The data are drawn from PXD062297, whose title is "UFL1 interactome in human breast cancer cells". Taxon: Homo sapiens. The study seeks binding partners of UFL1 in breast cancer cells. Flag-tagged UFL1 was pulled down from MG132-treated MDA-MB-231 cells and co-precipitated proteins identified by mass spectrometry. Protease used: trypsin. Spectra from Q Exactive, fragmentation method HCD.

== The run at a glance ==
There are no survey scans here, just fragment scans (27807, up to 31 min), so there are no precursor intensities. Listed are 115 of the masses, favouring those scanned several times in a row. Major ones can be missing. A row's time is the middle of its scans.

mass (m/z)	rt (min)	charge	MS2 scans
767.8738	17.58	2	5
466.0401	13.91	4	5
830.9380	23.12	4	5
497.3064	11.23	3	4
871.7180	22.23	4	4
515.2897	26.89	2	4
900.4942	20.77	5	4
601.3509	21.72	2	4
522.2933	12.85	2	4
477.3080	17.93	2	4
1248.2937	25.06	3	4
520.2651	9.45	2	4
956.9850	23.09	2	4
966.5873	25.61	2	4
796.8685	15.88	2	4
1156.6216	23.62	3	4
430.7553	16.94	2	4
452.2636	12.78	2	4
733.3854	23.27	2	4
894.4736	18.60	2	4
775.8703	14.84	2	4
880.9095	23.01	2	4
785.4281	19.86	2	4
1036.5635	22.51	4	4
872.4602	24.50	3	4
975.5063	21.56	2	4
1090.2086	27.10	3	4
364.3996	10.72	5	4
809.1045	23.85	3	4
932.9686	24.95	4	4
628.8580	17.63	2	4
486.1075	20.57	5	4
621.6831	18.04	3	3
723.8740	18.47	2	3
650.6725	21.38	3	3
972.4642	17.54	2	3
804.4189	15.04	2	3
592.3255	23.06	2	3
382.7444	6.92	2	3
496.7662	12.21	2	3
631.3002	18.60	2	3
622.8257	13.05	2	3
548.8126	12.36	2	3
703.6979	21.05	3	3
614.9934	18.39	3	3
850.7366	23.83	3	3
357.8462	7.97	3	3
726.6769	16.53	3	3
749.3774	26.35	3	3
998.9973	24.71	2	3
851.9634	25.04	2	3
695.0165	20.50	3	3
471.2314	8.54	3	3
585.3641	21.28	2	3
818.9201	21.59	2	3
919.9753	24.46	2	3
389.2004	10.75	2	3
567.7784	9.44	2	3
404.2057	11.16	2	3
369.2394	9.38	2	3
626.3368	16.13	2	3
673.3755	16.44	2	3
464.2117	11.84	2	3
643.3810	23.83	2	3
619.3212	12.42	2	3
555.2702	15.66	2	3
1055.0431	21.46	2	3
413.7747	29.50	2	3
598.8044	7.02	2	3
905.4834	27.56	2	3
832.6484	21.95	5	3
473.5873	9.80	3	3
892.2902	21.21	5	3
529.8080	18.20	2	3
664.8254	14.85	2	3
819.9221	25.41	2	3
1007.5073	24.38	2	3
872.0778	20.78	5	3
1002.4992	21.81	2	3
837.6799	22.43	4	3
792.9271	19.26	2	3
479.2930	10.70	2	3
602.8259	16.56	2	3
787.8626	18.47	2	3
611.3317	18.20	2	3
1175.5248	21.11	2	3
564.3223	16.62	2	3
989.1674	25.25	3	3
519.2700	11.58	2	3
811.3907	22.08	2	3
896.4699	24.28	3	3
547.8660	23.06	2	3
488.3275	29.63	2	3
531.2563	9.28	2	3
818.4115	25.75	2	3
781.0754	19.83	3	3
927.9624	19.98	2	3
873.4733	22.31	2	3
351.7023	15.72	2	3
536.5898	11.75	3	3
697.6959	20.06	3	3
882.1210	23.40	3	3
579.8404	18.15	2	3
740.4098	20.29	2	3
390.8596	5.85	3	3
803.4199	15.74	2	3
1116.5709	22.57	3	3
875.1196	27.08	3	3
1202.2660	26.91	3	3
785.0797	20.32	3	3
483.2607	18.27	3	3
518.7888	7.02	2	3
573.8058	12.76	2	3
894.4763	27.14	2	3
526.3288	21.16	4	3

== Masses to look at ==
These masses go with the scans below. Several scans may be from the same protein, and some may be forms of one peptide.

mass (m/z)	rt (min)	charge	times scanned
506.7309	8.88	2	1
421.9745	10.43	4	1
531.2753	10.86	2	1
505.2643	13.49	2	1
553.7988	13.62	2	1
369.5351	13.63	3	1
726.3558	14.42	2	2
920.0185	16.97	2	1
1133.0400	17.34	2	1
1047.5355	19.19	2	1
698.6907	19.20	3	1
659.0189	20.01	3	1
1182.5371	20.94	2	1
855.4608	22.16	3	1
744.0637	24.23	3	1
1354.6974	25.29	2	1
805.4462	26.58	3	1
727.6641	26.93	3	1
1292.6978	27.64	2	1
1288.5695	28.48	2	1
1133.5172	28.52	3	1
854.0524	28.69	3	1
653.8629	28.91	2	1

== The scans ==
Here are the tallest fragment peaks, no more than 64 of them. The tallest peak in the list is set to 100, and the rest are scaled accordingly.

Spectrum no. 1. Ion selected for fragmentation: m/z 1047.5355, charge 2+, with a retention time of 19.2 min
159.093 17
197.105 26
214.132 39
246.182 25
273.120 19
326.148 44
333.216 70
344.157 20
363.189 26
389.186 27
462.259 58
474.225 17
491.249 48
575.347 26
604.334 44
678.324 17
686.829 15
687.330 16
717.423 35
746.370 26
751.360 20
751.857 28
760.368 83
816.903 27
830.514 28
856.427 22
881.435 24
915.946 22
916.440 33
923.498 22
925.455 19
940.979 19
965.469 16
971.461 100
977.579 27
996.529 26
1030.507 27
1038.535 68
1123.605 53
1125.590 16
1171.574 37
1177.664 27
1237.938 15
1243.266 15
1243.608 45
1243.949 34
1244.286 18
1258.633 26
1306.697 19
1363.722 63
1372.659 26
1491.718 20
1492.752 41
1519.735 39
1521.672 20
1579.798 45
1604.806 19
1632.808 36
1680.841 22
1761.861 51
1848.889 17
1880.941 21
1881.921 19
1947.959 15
Explained peaks: 197.105 = b2-NH3, 214.132 = b2, 246.182 = y2, 333.216 = y3, 462.259 = y4, 575.347 = y5, 678.324 = b15-NH3^2, 686.829 = b15^2, 687.330 = b15^2 isotope, 751.360 = b16-H2O^2, 751.857 = b16-NH3^2, 760.368 = b16^2, 816.903 = b17^2, 856.427 = b10, 881.435 = b18^2, 915.946 = b19-H2O^2, 916.440 = b19-NH3^2, 923.498 = y8, 940.979 = y19^2, 965.469 = b20-H2O^2, 971.461 = b11, 1038.535 = prec-H2O^2, 1123.605 = y10, 1171.574 = b13, 1258.633 = b14, 1372.659 = b15, 1519.735 = b16, 1604.806 = a17, 1632.808 = b17, 1761.861 = b18, 1848.889 = b19, 1880.941 = y19, 1947.959 = b20
Rank 1: GRPGSGTSGVDSLSNFIESVK
Estimated probability: 99%
Source protein: RNA-binding protein 12B (RBM12B, Q8IXT5)

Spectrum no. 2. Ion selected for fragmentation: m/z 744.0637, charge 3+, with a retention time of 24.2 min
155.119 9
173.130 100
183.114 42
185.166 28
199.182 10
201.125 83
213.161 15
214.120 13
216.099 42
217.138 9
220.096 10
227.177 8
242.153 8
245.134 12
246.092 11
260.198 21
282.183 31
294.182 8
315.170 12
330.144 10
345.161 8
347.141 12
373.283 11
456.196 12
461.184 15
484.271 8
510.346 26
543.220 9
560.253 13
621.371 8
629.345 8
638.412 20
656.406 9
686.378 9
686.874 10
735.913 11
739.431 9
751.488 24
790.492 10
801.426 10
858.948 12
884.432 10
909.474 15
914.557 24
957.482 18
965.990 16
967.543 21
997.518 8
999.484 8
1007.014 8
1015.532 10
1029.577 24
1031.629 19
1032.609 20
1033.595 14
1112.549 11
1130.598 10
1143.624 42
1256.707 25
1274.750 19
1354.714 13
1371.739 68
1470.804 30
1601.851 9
Explained peaks: 173.130 = a2, 183.114 = b2-H2O, 199.182 = int(IL-CO), 201.125 = b2, 214.120 = int(VN), 216.099 = int(NT), 227.177 = int(IL), 242.153 = int(LQ), 246.092 = int(NM), 260.198 = y2, 282.183 = b3-H2O, 315.170 = int(TVN), 330.144 = int(NTN), 345.161 = int(NMV), 347.141 = int(TNM), 373.283 = y3, 461.184 = int(NTNM), 510.346 = y4, 621.371 = y5-NH3, 638.412 = y5, 686.378 = y11^2, 686.874 = y11^2 isotope, 735.913 = y12^2, 751.488 = y6, 801.426 = y13^2, 914.557 = y7, 957.482 = y16-NH3^2, 965.990 = y16^2, 1007.014 = y17-NH3^2, 1015.532 = y17^2, 1029.577 = y8, 1143.624 = y9, 1256.707 = y10, 1354.714 = y11-NH3, 1371.739 = y11, 1470.804 = y12, 1601.851 = y13
Rank 1: VTVNTNMVDLNDYLQHILK
Estimated probability: 99%
Source protein: Coatomer subunit beta (COPB1, P53618)

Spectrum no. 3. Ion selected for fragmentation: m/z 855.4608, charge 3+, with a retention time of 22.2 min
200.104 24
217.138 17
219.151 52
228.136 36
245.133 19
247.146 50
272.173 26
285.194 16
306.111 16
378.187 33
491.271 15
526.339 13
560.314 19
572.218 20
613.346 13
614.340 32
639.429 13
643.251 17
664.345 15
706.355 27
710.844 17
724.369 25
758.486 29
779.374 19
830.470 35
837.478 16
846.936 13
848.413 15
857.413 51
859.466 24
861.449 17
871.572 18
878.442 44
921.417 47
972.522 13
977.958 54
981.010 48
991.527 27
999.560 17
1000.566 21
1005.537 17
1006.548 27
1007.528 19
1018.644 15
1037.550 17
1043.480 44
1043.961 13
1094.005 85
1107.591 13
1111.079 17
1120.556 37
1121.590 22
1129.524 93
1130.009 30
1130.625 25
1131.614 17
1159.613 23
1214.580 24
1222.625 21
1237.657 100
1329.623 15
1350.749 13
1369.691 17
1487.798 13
Explained peaks: 219.151 = a2, 247.146 = b2, 272.173 = y2, 378.187 = b3, 491.271 = b4, 830.470 = y7, 981.010 = y17^2, 1037.550 = y18^2, 1159.613 = y20^2, 1237.657 = y10, 1350.749 = y11
Rank 1: FVMLLPSSTHTIPFYPNPLHPR
Estimated probability: 90%
Source protein: F-box only protein 7 (FBXO7, Q9Y3I1)

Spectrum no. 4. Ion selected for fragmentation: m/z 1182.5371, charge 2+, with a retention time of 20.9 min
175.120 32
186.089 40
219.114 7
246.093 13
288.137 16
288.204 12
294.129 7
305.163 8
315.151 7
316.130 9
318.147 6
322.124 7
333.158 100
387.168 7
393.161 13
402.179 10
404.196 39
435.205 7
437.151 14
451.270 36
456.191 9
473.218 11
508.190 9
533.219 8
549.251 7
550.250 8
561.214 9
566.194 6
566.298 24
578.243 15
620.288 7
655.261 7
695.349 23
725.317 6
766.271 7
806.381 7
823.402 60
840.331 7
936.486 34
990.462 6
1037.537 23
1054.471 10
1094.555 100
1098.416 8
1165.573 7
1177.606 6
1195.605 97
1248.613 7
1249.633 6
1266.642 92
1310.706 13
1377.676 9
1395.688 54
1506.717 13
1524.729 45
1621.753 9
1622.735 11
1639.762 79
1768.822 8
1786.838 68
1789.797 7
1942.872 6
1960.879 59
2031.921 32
Explained peaks: 175.120 = y1, 186.089 = b2, 219.114 = int(AF), 246.093 = int(AC[+71.0371]), 288.204 = y2, 294.129 = int(C[+71.0371]F-CO), 305.163 = a3, 315.151 = b3-H2O, 316.130 = b3-NH3, 322.124 = int(C[+71.0371]F), 333.158 = b3, 387.168 = b4-NH3, 393.161 = int(FAC[+71.0371]), 404.196 = b4, 437.151 = int(C[+71.0371]FD), 451.270 = y3, 508.190 = int(AC[+71.0371]FD), 550.250 = a5, 561.214 = b5-NH3, 566.194 = int(C[+71.0371]FDE), 566.298 = y4, 578.243 = b5, 725.317 = b6, 806.381 = y6-NH3, 823.402 = y6, 936.486 = y7, 1037.537 = y8, 1094.555 = y9, 1195.605 = y10, 1266.642 = y11, 1377.676 = y12-H2O, 1395.688 = y12, 1506.717 = y13-H2O, 1524.729 = y13, 1621.753 = y14-H2O, 1622.735 = y14-NH3, 1639.762 = y14, 1768.822 = y15-H2O, 1786.838 = y15, 1942.872 = y16-H2O, 1960.879 = y16, 2031.921 = y17
Rank 1: NAFAC[+71.0371]FDEEATGTIQEDYLR
Estimated probability: 90%
Source protein: Myosin regulatory light chain 12B (MYL12B, O14950) (or a close relative)

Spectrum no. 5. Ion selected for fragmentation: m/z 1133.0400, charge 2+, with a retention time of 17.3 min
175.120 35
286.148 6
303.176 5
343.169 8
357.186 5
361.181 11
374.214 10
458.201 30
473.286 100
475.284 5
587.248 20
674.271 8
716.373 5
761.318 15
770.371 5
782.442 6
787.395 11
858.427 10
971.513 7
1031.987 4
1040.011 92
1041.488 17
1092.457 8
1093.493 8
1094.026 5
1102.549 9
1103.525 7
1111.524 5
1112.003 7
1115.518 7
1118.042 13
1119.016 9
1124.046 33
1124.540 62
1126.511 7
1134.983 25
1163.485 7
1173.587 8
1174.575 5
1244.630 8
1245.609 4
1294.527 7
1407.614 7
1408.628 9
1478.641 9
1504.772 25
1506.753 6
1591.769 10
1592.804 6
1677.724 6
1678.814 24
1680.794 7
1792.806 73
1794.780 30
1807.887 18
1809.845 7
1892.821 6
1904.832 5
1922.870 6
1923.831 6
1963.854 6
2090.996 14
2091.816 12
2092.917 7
Explained peaks: 175.120 = y1, 286.148 = y2-NH3, 303.176 = y2, 343.169 = b3, 357.186 = y3-NH3, 374.214 = y3, 458.201 = b4, 473.286 = y4, 587.248 = b5, 674.271 = b6, 716.373 = y6, 761.318 = b7, 770.371 = y7-NH3, 787.395 = y7, 858.427 = y8, 971.513 = y9, 1040.011 = y19^2, 1092.457 = b10, 1102.549 = y10, 1124.046 = prec-H2O^2, 1124.540 = prec-NH3^2, 1163.485 = b11, 1173.587 = y11, 1244.630 = y12, 1294.527 = b12, 1407.614 = b13, 1408.628 = b13 isotope, 1478.641 = b14, 1504.772 = y14, 1591.769 = y15, 1677.724 = b16, 1678.814 = y16, 1792.806 = b17, 1807.887 = y17, 1922.870 = y18
Rank 1: ADRDESSPYAAMLAAQDVAQR
Estimated probability: 99%
Source protein: Small ribosomal subunit protein uS11 (RPS14, P62263)

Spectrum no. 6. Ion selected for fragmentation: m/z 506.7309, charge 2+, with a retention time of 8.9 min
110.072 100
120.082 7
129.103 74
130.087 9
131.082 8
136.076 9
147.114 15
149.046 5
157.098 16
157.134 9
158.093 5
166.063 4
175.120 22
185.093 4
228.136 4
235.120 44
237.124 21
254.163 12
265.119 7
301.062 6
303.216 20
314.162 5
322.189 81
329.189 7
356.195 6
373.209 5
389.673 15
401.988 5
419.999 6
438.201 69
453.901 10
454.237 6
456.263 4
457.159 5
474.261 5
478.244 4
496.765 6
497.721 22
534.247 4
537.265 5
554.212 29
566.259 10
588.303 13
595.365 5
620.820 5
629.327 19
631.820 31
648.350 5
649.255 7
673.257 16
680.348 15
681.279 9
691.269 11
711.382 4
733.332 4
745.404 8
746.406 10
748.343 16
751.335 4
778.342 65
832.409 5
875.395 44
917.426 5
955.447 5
Explained peaks: 110.072 = Imm-H, 120.082 = Imm-F, 158.093 = y1-NH3, 175.120 = y1, 235.120 = b2, 314.162 = b3-H2O, 322.189 = y2, 389.673 = y6^2, 438.201 = y7^2, 457.159 = int(PDED), 497.721 = prec-H2O^2, 554.212 = int(PPDED), 566.259 = y4, 673.257 = b6-H2O, 691.269 = b6, 778.342 = y6, 875.395 = y7
Rank 1: HPPDEDFR
Estimated probability: 99%
Source protein: RNA-binding protein 12B (RBM12B, Q8IXT5)

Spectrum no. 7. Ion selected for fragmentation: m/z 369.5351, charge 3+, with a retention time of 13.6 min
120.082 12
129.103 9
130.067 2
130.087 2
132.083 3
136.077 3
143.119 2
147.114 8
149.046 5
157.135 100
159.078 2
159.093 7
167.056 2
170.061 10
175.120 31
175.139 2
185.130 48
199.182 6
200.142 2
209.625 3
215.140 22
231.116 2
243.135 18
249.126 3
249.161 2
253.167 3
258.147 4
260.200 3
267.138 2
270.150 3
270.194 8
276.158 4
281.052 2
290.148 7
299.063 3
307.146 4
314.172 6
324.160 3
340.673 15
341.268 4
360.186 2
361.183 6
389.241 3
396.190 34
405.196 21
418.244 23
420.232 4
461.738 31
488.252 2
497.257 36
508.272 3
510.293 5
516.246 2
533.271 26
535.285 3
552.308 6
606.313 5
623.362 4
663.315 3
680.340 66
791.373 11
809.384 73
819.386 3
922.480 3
Explained peaks: 120.082 = Imm-F, 157.135 = a2, 175.120 = y1, 185.130 = b2, 209.625 = y3^2, 215.140 = int(LE-CO), 243.135 = int(LE), 267.138 = y4^2, 290.148 = y2, 314.172 = int(ALE), 340.673 = y5^2, 396.190 = y6-H2O^2, 405.196 = y6^2, 418.244 = y3, 461.738 = y7^2, 488.252 = y8-H2O^2, 497.257 = y8^2, 516.246 = y4-NH3, 533.271 = y4, 663.315 = y5-NH3, 680.340 = y5, 791.373 = y6-H2O, 809.384 = y6
Rank 1: IALEFDKDR
Estimated probability: 99%
Source protein: Serine beta-lactamase-like protein LACTB, mitochondrial (LACTB, P83111)

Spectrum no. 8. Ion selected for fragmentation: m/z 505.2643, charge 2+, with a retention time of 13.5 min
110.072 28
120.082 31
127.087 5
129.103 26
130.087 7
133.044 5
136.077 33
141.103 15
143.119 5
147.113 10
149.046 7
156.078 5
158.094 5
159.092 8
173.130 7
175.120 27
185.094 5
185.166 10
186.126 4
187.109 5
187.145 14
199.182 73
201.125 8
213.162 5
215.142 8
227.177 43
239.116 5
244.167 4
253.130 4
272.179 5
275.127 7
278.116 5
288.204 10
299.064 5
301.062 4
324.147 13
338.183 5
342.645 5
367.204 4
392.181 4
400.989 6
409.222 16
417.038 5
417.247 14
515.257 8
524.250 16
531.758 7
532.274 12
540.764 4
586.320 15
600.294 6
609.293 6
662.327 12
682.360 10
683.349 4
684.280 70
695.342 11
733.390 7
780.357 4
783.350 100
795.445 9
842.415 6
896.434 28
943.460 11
Explained peaks: 133.044 = Imm-C(cam), 136.077 = Imm-Y, 158.094 = y1-NH3, 175.120 = y1, 185.166 = int(LV-CO), 199.182 = a2, 213.162 = int(LV), 227.177 = b2, 338.183 = y2, 342.645 = y5^2, 392.181 = y6^2, 409.222 = y3, 524.250 = y4, 684.280 = y5, 783.350 = y6, 896.434 = y7
Rank 1: ILVC[+57.0215]DAYR
Estimated probability: 99%
Source protein: Coatomer subunit beta (COPB1, P53618)

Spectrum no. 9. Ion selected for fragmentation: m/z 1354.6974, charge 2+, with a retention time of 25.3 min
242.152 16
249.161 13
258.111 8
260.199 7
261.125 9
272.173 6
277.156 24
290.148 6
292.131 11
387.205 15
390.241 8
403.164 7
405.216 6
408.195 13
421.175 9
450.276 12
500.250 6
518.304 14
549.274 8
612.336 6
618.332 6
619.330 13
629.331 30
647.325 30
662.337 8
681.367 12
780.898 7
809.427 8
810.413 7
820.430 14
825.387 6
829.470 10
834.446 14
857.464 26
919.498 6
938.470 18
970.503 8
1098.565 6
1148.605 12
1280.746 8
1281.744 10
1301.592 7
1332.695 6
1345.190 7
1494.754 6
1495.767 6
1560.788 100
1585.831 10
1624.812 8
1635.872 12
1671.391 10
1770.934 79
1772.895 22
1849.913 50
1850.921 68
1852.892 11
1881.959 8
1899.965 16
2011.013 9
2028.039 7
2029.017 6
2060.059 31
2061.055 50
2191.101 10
Explained peaks: 249.161 = a2, 260.199 = y2, 277.156 = b2, 390.241 = b3, 403.164 = int(YQE-H2O), 405.216 = int(LQY), 421.175 = int(YQE), 518.304 = b4, 549.274 = y4, 681.367 = b5, 780.898 = y13^2, 809.427 = b6, 834.446 = y7, 938.470 = b7, 1148.605 = b9, 1560.788 = y13, 1770.934 = y15, 1881.959 = y16-H2O, 1899.965 = y16, 2011.013 = y17-NH3, 2028.039 = y17, 2029.017 = b17-H2O, 2191.101 = y18
Rank 1: YLLQYQEPIPC[+57.0215]EQLVTALC[+57.0215]D[+14.0157]IK
Estimated probability: 60%
Alternatives: YLLQYQEPIPC[+57.0215]E[+14.0157]QLVTALC[+57.0215]DIK, probability 25%
The doubt is over which residue is modified.
Source protein: Proteasome subunit alpha type-4 (PSMA4, P25789)

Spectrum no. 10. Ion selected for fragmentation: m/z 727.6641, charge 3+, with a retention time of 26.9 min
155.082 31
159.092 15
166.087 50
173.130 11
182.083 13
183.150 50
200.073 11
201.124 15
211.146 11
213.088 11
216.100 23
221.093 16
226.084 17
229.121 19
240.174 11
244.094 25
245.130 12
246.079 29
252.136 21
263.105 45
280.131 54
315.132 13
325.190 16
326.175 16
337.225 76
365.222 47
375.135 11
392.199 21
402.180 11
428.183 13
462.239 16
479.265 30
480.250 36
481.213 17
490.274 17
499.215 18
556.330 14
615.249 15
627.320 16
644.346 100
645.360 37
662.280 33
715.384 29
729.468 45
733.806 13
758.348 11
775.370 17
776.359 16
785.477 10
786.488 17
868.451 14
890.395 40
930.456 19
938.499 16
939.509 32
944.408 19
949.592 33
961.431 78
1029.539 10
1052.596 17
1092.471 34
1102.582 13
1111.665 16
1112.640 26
Explained peaks: 166.087 = y1, 252.136 = int(PGP), 263.105 = y2-NH3, 280.131 = y2, 315.132 = int(NEA), 325.190 = int(PIN), 365.222 = int(PGPI), 375.135 = int(MNE), 428.183 = b4, 479.265 = int(PGPIN), 481.213 = b5-H2O, 490.274 = y4, 499.215 = b5, 627.320 = y6-NH3, 644.346 = y6, 662.280 = b6, 715.384 = y7, 758.348 = b7-NH3, 775.370 = b7, 890.395 = b8, 944.408 = b9-NH3, 961.431 = b9, 1092.471 = b10
Rank 1: NPTDAYLDAMMNEAPGPINF
Estimated probability: 99%
Source protein: Myosin regulatory light chain 12B (MYL12B, O14950)

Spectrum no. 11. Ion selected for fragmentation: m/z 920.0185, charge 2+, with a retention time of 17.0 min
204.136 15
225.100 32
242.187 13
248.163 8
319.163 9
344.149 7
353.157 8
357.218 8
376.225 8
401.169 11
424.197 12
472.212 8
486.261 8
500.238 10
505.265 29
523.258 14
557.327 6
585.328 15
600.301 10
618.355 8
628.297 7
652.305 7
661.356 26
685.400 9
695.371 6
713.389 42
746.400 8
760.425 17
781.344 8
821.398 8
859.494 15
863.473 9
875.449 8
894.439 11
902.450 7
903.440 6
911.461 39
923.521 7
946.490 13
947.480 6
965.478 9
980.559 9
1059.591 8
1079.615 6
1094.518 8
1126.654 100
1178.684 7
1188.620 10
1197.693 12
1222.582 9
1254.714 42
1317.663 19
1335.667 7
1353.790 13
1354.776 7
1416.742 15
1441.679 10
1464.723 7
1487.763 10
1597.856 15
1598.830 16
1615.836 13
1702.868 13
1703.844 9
Explained peaks: 204.136 = y2, 242.187 = b2, 319.163 = y3, 344.149 = int(DEV), 357.218 = b3, 401.169 = int(DEVG), 486.261 = b4, 505.265 = y5, 585.328 = b5, 618.355 = b13^2, 661.356 = y7, 695.371 = b7-H2O, 713.389 = b7, 760.425 = y8, 859.494 = y9, 863.473 = y18^2, 1079.615 = b11, 1126.654 = y12, 1178.684 = b12, 1197.693 = y13, 1254.714 = y14, 1353.790 = y15, 1597.856 = y17
Rank 1: IKDEVGAPGIVVGVSVDGK
Estimated probability: 99%
Source protein: Serine beta-lactamase-like protein LACTB, mitochondrial (LACTB, P83111)
Likely interfering peptide: HSQAVEELAEQLEQTK, charge 2, m/z 920.46; its peaks: 225.100 = b2, 248.163 = y2, 353.157 = b3, 424.197 = b4, 652.305 = b6, 875.449 = y7, 894.439 = b8, 946.490 = y8, 965.478 = b9, 1094.518 = b10, 1188.620 = y10, 1222.582 = b11, 1317.663 = y11, 1335.667 = b12, 1487.763 = y13, 1615.836 = y14, 1702.868 = y15

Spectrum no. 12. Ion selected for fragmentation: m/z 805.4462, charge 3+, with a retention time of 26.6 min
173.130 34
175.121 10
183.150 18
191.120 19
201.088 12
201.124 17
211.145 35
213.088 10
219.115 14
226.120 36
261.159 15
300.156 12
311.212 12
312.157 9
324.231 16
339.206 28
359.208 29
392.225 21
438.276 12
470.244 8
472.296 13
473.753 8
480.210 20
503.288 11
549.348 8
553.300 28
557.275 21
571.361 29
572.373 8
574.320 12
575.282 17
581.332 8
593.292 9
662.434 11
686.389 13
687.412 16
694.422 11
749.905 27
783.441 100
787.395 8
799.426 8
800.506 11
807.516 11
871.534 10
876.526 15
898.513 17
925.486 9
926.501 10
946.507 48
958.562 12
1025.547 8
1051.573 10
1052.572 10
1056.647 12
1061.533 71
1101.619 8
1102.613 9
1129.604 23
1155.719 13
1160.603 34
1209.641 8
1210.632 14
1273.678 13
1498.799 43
Explained peaks: 175.121 = y1, 183.150 = int(PL-CO), 191.120 = a2, 211.145 = int(PL), 213.088 = int(PD), 219.115 = b2, 226.120 = int(PGA), 312.157 = int(PDV), 324.231 = int(PLL), 339.206 = int(LPGA), 359.208 = y3, 392.225 = y7^2, 438.276 = int(PGALV), 472.296 = y4, 473.753 = y8^2, 553.300 = int(PGALVD), 571.361 = y5, 575.282 = b6-H2O, 593.292 = b6, 686.389 = y6, 749.905 = y14^2, 783.441 = y7, 898.513 = b9-H2O, 946.507 = y8, 1061.533 = y9, 1160.603 = y10, 1273.678 = y11, 1498.799 = y14
Rank 1: AFTSSVPLLPGALVDYPDVLPSR
Estimated probability: 99%
Source protein: Serine/threonine-protein kinase PINK1, mitochondrial (PINK1, Q9BXM7)

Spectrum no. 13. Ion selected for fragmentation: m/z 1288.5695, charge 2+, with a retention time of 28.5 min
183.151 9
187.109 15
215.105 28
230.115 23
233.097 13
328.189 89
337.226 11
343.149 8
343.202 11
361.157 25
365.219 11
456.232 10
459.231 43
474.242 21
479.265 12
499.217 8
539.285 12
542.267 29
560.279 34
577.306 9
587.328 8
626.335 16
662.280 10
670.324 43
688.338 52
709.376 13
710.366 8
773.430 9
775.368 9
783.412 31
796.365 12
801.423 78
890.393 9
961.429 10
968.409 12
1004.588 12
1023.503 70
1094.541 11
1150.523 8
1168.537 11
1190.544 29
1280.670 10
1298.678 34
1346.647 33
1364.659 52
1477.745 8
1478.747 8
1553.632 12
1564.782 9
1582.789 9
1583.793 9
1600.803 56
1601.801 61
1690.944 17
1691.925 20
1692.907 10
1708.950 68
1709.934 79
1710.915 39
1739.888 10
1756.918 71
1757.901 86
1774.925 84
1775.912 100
Explained peaks: 499.217 = b5, 662.280 = b6, 775.368 = b7, 890.393 = b8, 961.429 = b9, 1023.503 = y9, 1094.541 = y10, 1553.632 = b14
Rank 1: NPTDAYLDAM[+15.9949]MNEAPGPINFTMF
Estimated probability: 50%
Alternatives: NPTDAYLDAMM[+15.9949]NEAPGPINFTMF, probability 40%
The doubt is over which residue is modified.
Source protein: Myosin regulatory light chain 12B (MYL12B, O14950)

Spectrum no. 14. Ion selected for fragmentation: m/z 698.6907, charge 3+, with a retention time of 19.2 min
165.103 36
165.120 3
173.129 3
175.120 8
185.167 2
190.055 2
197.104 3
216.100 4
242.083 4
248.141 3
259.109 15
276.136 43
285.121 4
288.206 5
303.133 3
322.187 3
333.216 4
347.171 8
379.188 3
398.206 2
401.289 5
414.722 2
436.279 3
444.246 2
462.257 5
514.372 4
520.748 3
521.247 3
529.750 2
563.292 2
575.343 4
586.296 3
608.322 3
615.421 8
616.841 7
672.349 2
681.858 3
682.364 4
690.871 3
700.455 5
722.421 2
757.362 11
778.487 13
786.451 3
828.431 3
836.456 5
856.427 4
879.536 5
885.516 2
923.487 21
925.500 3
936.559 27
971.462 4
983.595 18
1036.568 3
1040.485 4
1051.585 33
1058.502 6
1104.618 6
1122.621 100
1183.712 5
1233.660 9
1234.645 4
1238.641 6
The same neutral mass as scan 1, at another charge and at about the same time. Recurring here: that scan's b10, b11, y3, y4, y5 and y8.
Explained peaks: 197.104 = b2-NH3, 333.216 = y3, 379.188 = b9^2, 444.246 = y4-H2O, 462.257 = y4, 520.748 = b12-H2O^2, 521.247 = b12-H2O^2 isotope, 529.750 = b12^2, 575.343 = y5, 586.296 = b13^2, 722.421 = y6, 757.362 = b9, 836.456 = y7, 856.427 = b10, 923.487 = y8, 971.462 = b11, 1036.568 = y9, 1040.485 = b12-H2O, 1058.502 = b12, 1238.641 = y11
Rank 1: GRPGSGTSGVDSLSNFIESVK
Estimated probability: 99%
Source protein: RNA-binding protein 12B (RBM12B, Q8IXT5)
Likely interfering peptide: FQADGTYTLIIR, charge 2, m/z 699.38; its peaks: 175.120 = y1, 276.136 = b2, 288.206 = y2, 347.171 = b3, 401.289 = y3, 514.372 = y4, 615.421 = y5, 778.487 = y6, 879.536 = y7, 936.559 = y8, 1051.585 = y9, 1122.621 = y10

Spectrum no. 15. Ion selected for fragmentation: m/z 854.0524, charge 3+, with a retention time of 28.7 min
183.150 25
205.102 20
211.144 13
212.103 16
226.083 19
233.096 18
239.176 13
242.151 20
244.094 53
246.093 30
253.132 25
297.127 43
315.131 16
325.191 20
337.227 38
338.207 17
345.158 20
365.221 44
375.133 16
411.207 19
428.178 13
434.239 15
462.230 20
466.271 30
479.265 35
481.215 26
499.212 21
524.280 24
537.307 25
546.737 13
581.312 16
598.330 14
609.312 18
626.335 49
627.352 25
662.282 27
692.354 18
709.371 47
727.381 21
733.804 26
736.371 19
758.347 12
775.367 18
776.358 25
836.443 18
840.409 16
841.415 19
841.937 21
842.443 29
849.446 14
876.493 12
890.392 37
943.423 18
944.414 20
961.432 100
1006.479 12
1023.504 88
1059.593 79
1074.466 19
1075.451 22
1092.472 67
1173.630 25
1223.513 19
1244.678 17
Compared with scan 10, this peptide measures about 379.16 Da heavier. Recurring here: that scan's b4, b5, b6, b7, b8, b9 and b10. Moved by the same mass: scan 10's y6 to 1023.504 (y9 here).
Explained peaks: 212.103 = b2, 297.127 = y2, 315.131 = int(NEA), 325.191 = int(PIN), 365.221 = int(PGPI), 375.133 = int(MNE), 428.178 = b4, 479.265 = int(PGPIN), 499.212 = b5, 626.335 = int(PGPINF), 662.282 = b6, 758.347 = b7-NH3, 775.367 = b7, 890.392 = b8, 943.423 = b9-H2O, 961.432 = b9, 1006.479 = y9-NH3, 1023.504 = y9, 1074.466 = b10-H2O, 1075.451 = b10-NH3, 1092.472 = b10, 1223.513 = b11
Rank 1: NPTDAYLDAMMNEAPGPINFTMF
Estimated probability: 99%
Source protein: Myosin regulatory light chain 12B (MYL12B, O14950)

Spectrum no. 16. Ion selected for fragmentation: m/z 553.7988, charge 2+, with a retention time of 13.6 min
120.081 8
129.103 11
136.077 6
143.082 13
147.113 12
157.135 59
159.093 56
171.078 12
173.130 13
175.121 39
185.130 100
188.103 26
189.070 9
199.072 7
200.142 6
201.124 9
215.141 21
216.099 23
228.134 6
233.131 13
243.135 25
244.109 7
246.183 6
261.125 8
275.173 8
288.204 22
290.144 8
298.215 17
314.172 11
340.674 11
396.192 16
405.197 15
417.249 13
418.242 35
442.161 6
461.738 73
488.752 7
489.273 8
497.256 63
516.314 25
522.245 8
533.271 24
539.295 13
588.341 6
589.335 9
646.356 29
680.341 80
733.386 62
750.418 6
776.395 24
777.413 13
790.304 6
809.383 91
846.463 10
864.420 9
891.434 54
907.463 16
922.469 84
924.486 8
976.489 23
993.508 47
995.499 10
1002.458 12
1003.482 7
The same neutral mass as scan 7, at another charge and at about the same time. Shared peaks include that scan's y3, y4, y5, y5^2, y6, y6^2, y7^2 and y8^2.
Explained peaks: 120.081 = Imm-F, 157.135 = a2, 175.121 = y1, 185.130 = b2, 215.141 = int(LE-CO), 243.135 = int(LE), 290.144 = y2, 298.215 = b3, 314.172 = int(ALE), 340.674 = y5^2, 396.192 = y6-H2O^2, 405.197 = y6^2, 418.242 = y3, 461.738 = y7^2, 497.256 = y8^2, 533.271 = y4, 680.341 = y5, 809.383 = y6, 922.469 = y7, 976.489 = y8-NH3, 993.508 = y8
Rank 1: IALEFDKDR
Estimated probability: 99%
Source protein: Serine beta-lactamase-like protein LACTB, mitochondrial (LACTB, P83111)

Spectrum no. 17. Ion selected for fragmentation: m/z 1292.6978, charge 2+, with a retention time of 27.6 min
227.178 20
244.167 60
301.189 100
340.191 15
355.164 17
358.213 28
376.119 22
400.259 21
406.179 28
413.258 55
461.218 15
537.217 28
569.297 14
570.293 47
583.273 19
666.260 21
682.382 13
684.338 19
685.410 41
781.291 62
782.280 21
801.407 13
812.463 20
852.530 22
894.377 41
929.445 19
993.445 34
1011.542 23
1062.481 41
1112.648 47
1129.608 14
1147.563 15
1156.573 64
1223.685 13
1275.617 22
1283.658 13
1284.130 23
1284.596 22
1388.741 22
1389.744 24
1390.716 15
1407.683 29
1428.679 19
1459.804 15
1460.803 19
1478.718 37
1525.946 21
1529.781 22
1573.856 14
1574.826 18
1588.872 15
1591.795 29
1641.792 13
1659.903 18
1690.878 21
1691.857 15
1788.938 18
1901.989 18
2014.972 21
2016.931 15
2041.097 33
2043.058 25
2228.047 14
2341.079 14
Explained peaks: 227.178 = b2, 301.189 = y3, 340.191 = int(PIE), 355.164 = int(PQE), 400.259 = y4, 413.258 = b3, 852.530 = y8, 1011.542 = b8, 1112.648 = y10, 1223.685 = y11-NH3, 1573.856 = y14, 2041.097 = y18
Rank 1: IIWMPQELDAFQPYPIEIVPGK
Estimated probability: 90%
Source protein: Serine/threonine/tyrosine-interacting-like protein 1 (STYXL1, Q9Y6J8)

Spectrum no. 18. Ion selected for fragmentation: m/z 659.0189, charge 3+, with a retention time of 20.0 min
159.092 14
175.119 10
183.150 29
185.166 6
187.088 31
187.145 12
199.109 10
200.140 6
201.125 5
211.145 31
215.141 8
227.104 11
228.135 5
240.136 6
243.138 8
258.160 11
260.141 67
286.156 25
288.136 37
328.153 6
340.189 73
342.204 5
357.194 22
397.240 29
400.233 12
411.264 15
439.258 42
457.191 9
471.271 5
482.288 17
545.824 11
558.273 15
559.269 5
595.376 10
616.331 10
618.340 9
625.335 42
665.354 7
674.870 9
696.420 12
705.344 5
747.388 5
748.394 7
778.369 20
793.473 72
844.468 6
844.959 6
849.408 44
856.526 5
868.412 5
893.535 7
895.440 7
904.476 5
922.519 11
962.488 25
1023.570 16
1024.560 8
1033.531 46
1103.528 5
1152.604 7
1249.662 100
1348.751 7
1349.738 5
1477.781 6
Explained peaks: 159.092 = Imm-W, 175.119 = y1, 183.150 = int(PL-CO), 187.145 = int(TL-CO), 199.109 = int(PT), 211.145 = int(PL), 215.141 = int(TL), 227.104 = int(PE), 243.138 = int(LE), 260.141 = a2, 288.136 = b2, 328.153 = int(PET), 340.189 = int(PLE), 342.204 = int(LEV), 357.194 = a3, 397.240 = y7^2, 439.258 = int(PLEV), 482.288 = y4, 595.376 = y5, 616.331 = y11-H2O^2, 625.335 = y11^2, 665.354 = int(PLEVPE), 674.870 = y12^2, 696.420 = y6, 793.473 = y7, 844.468 = y15^2, 922.519 = y8, 1023.570 = y9, 1152.604 = y10, 1249.662 = y11, 1477.781 = y13
Rank 1: TWPLEVPETEPTLGHLR
Estimated probability: 99%
Source protein: F-box only protein 7 (FBXO7, Q9Y3I1)
Likely interfering peptide: VWAIAC[+57.0215]FAPQR, charge 2, m/z 659.84; its peaks: 286.156 = b2, 400.233 = y3, 471.271 = y4, 618.340 = y5, 778.369 = y6, 849.408 = y7, 962.488 = y8, 1033.531 = y9

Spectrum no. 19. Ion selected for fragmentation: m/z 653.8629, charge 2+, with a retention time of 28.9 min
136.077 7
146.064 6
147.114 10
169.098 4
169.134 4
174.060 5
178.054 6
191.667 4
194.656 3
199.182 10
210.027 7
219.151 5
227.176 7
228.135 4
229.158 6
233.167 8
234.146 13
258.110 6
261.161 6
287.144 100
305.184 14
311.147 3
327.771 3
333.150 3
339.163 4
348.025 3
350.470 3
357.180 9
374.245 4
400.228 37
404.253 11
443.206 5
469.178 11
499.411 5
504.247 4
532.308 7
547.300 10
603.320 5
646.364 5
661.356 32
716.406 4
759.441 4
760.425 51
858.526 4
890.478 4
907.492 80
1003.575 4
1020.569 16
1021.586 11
Explained peaks: 146.064 = a1, 147.114 = y1, 174.060 = b1, 199.182 = int(LL-CO), 227.176 = int(LL), 228.135 = int(QV), 233.167 = int(LF-CO), 234.146 = y2, 258.110 = int(EQ), 261.161 = int(LF), 287.144 = b2, 305.184 = y3, 357.180 = int(VEQ), 374.245 = int(LLF), 400.228 = b3, 404.253 = y4, 504.247 = int(FVEQ), 532.308 = y5, 547.300 = b4, 646.364 = b5, 661.356 = y6, 760.425 = y7, 890.478 = y8-NH3, 907.492 = y8, 1020.569 = y9
Rank 1: [+42.0106]-MLLFVEQVASK
Estimated probability: 99%
Source protein: La-related protein 4 (LARP4, Q71RC2)

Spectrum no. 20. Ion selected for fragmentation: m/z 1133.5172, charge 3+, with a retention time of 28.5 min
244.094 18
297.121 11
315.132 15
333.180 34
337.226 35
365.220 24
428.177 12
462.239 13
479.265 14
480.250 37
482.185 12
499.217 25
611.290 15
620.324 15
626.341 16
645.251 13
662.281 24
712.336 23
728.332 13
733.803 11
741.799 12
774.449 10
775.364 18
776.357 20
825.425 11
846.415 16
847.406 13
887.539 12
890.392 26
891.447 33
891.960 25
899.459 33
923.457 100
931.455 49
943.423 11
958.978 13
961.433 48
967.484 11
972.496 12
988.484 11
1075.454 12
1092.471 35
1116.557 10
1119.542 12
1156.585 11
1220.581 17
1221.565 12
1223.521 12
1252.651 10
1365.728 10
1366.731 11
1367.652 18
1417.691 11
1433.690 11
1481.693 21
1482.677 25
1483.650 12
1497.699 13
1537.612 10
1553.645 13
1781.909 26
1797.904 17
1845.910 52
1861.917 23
Compared with scan 15, the neutral mass is about 838.39 Da heavier. Shared peaks include scan 15's b4, b5, b6, b7, b8, b9 and b10.
Explained peaks: 244.094 = int(NE), 297.121 = int(NEA-H2O), 315.132 = int(NEA), 333.180 = y3, 365.220 = int(PGPI), 428.177 = b4, 462.239 = y4-H2O, 479.265 = int(PGPIN), 480.250 = y4, 482.185 = b5-NH3, 499.217 = b5, 611.290 = y5, 645.251 = b6-NH3, 662.281 = b6, 712.336 = y6, 775.364 = b7, 825.425 = y7, 846.415 = y14^2, 890.392 = b8, 923.457 = y16^2, 943.423 = b9-H2O, 958.978 = y17^2, 961.433 = b9, 972.496 = y8, 1075.454 = b10-NH3, 1092.471 = b10, 1119.542 = y9, 1156.585 = y10-CH4SO, 1220.581 = y10, 1367.652 = y11, 1417.691 = y12-CH4SO, 1481.693 = y12, 1553.645 = b14, 1781.909 = y16-CH4SO, 1845.910 = y16
Rank 1: NPTDAYLDAMM[+15.9949]NEAPGPINFTM[+15.9949]FLTMFGEK
Estimated probability: 95%
Source protein: Myosin regulatory light chain 12B (MYL12B, O14950)

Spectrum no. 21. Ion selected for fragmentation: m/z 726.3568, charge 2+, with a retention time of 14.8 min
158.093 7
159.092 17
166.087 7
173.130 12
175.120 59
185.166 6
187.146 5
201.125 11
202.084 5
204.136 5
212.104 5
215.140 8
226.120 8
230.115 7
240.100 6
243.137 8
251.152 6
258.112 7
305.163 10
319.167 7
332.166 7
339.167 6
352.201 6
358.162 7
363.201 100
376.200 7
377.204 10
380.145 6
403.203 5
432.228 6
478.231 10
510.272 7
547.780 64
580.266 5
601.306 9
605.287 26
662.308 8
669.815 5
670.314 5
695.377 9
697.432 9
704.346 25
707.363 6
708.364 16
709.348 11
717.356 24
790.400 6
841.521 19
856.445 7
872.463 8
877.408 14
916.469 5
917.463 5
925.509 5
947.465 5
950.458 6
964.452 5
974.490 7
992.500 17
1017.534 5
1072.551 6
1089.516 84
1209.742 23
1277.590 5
Explained peaks: 158.093 = y1-NH3, 173.130 = int(VT-CO), 175.120 = y1, 201.125 = int(VT), 215.140 = a2, 243.137 = b2, 363.201 = y3, 380.145 = b3, 478.231 = y4, 580.266 = b5, 605.287 = y11^2, 662.308 = y6, 669.815 = y12^2, 670.314 = y12^2 isotope, 717.356 = prec-H2O^2, 790.400 = b7, 872.463 = y8, 974.490 = b9, 1072.551 = y10, 1089.516 = b10, 1277.590 = b12
Rank 1: IEDVTPIPSDSTR with a sodium ion in place of a proton (+21.982 Da); the site is not settled
Estimated probability: 90%
Source protein: Small ribosomal subunit protein uS11 (RPS14, P62263)

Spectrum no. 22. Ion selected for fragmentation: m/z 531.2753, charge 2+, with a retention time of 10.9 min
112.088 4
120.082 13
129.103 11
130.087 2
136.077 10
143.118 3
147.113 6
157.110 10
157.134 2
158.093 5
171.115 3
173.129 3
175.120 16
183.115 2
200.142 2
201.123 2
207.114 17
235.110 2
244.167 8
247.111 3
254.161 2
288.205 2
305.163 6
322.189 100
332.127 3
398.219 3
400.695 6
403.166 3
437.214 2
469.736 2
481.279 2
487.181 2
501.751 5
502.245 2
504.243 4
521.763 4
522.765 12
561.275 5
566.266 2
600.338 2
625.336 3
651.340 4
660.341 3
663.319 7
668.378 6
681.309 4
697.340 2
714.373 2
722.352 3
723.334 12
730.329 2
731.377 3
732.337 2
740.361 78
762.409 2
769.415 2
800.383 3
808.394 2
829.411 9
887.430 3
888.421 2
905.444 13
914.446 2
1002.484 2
Explained peaks: 112.088 = Imm-R-NH3, 120.082 = Imm-F, 157.110 = y1-H2O, 158.093 = y1-NH3, 175.120 = y1, 254.161 = b2, 305.163 = y2-NH3, 322.189 = y2, 437.214 = y3, 522.765 = prec-NH3^2, 566.266 = y4, 625.336 = b5, 722.352 = b6-H2O, 723.334 = b6-NH3, 740.361 = b6, 808.394 = y6, 887.430 = b7, 888.421 = y7-NH3, 905.444 = y7
Rank 1: RPLEEDFR
Estimated probability: 99%
Source protein: RNA-binding protein 12B (RBM12B, Q8IXT5)

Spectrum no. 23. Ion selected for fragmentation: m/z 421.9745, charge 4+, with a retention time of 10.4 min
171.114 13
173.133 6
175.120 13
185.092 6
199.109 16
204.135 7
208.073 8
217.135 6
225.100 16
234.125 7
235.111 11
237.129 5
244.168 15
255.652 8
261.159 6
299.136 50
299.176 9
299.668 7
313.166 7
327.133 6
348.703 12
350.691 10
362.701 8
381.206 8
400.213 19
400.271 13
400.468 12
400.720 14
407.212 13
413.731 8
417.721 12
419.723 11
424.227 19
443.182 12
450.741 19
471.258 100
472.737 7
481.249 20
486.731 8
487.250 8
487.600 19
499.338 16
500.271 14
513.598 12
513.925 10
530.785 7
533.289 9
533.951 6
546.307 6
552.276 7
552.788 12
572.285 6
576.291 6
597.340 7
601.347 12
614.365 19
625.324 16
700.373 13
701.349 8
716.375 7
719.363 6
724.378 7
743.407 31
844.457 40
Explained peaks: 204.135 = y2, 225.100 = b2, 234.125 = y7^3, 261.159 = y3, 313.166 = b5^2, 350.691 = y7^2, 362.701 = b6^2, 381.206 = b3, 400.213 = b10^3, 417.721 = prec-NH3^4, 419.723 = b7^2, 424.227 = y8^2, 472.737 = y9-NH3^2, 481.249 = y9^2, 487.250 = y5, 487.600 = y13^3, 513.598 = b14^3, 530.785 = y10^2, 533.289 = y14^3, 625.324 = b5, 700.373 = y7, 724.378 = b6
Rank 1: SHRPFVNFGRPEGGK
Estimated probability: 99%
Source protein: RNA-binding protein 12B (RBM12B, Q8IXT5)

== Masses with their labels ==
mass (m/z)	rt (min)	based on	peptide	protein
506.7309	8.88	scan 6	HPPDEDFR	RBM12B
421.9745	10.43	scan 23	SHRPFVNFGRPEGGK	RBM12B
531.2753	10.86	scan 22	RPLEEDFR	RBM12B
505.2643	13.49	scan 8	ILVC[+57.0215]DAYR	COPB1
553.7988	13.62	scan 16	IALEFDKDR	LACTB
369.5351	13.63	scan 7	IALEFDKDR	LACTB
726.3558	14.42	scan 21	IEDVTPIPSDSTR + a sodium ion in place of a proton (+21.982 Da) (site open)	RPS14
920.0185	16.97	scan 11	IKDEVGAPGIVVGVSVDGK	LACTB
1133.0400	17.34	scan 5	ADRDESSPYAAMLAAQDVAQR	RPS14
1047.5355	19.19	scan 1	GRPGSGTSGVDSLSNFIESVK	RBM12B
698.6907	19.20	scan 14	GRPGSGTSGVDSLSNFIESVK	RBM12B
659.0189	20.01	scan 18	TWPLEVPETEPTLGHLR	FBXO7
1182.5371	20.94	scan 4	NAFAC[+71.0371]FDEEATGTIQEDYLR	MYL12B (or a close relative)
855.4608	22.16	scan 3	FVMLLPSSTHTIPFYPNPLHPR	FBXO7
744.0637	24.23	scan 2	VTVNTNMVDLNDYLQHILK	COPB1
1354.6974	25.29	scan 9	YLLQYQEPIPC[+57.0215]EQLVTALC[+57.0215]D[+14.0157]IK (site uncertain)	PSMA4
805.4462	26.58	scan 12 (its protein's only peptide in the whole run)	AFTSSVPLLPGALVDYPDVLPSR	PINK1 (rests on one peptide)
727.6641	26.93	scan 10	NPTDAYLDAMMNEAPGPINF	MYL12B
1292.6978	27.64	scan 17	IIWMPQELDAFQPYPIEIVPGK	STYXL1
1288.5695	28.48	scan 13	NPTDAYLDAM[+15.9949]MNEAPGPINFTMF (site uncertain)	MYL12B
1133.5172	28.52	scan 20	NPTDAYLDAMM[+15.9949]NEAPGPINFTM[+15.9949]FLTMFGEK	MYL12B
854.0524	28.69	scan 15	NPTDAYLDAMMNEAPGPINFTMF	MYL12B
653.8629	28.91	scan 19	[+42.0106]-MLLFVEQVASK	LARP4

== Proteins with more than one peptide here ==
- Scans 1, 6, 14, 22 and 23: 4 peptides of RNA-binding protein 12B (RBM12B, Q8IXT5). These scans cover residues 94-114, 629-636, 805-812 and 881-895 of its 1001 residues.
- Scans 2 and 8: 2 peptides of Coatomer subunit beta (COPB1, P53618). These scans cover residues 99-106 and 853-871 of its 953 residues.
- Scans 3 and 18: 2 peptides of F-box only protein 7 (FBXO7, Q9Y3I1). These scans cover residues 11-27 and 411-432 of its 522 residues.
- Scans 4, 10, 13, 15 and 20: 4 peptides of Myosin regulatory light chain 12B (MYL12B, O14950). These scans cover residues 64-93 and 105-124 of its 172 residues. 1 of the peptides could also come from a close relative.
- Scans 5 and 21: 2 peptides of Small ribosomal subunit protein uS11 (RPS14, P62263). These scans cover residues 64-84 and 129-141 of its 151 residues.
- Scans 7, 11 and 16: 2 peptides of Serine beta-lactamase-like protein LACTB, mitochondrial (LACTB, P83111). These scans cover residues 118-136 and 537-545 of its 547 residues.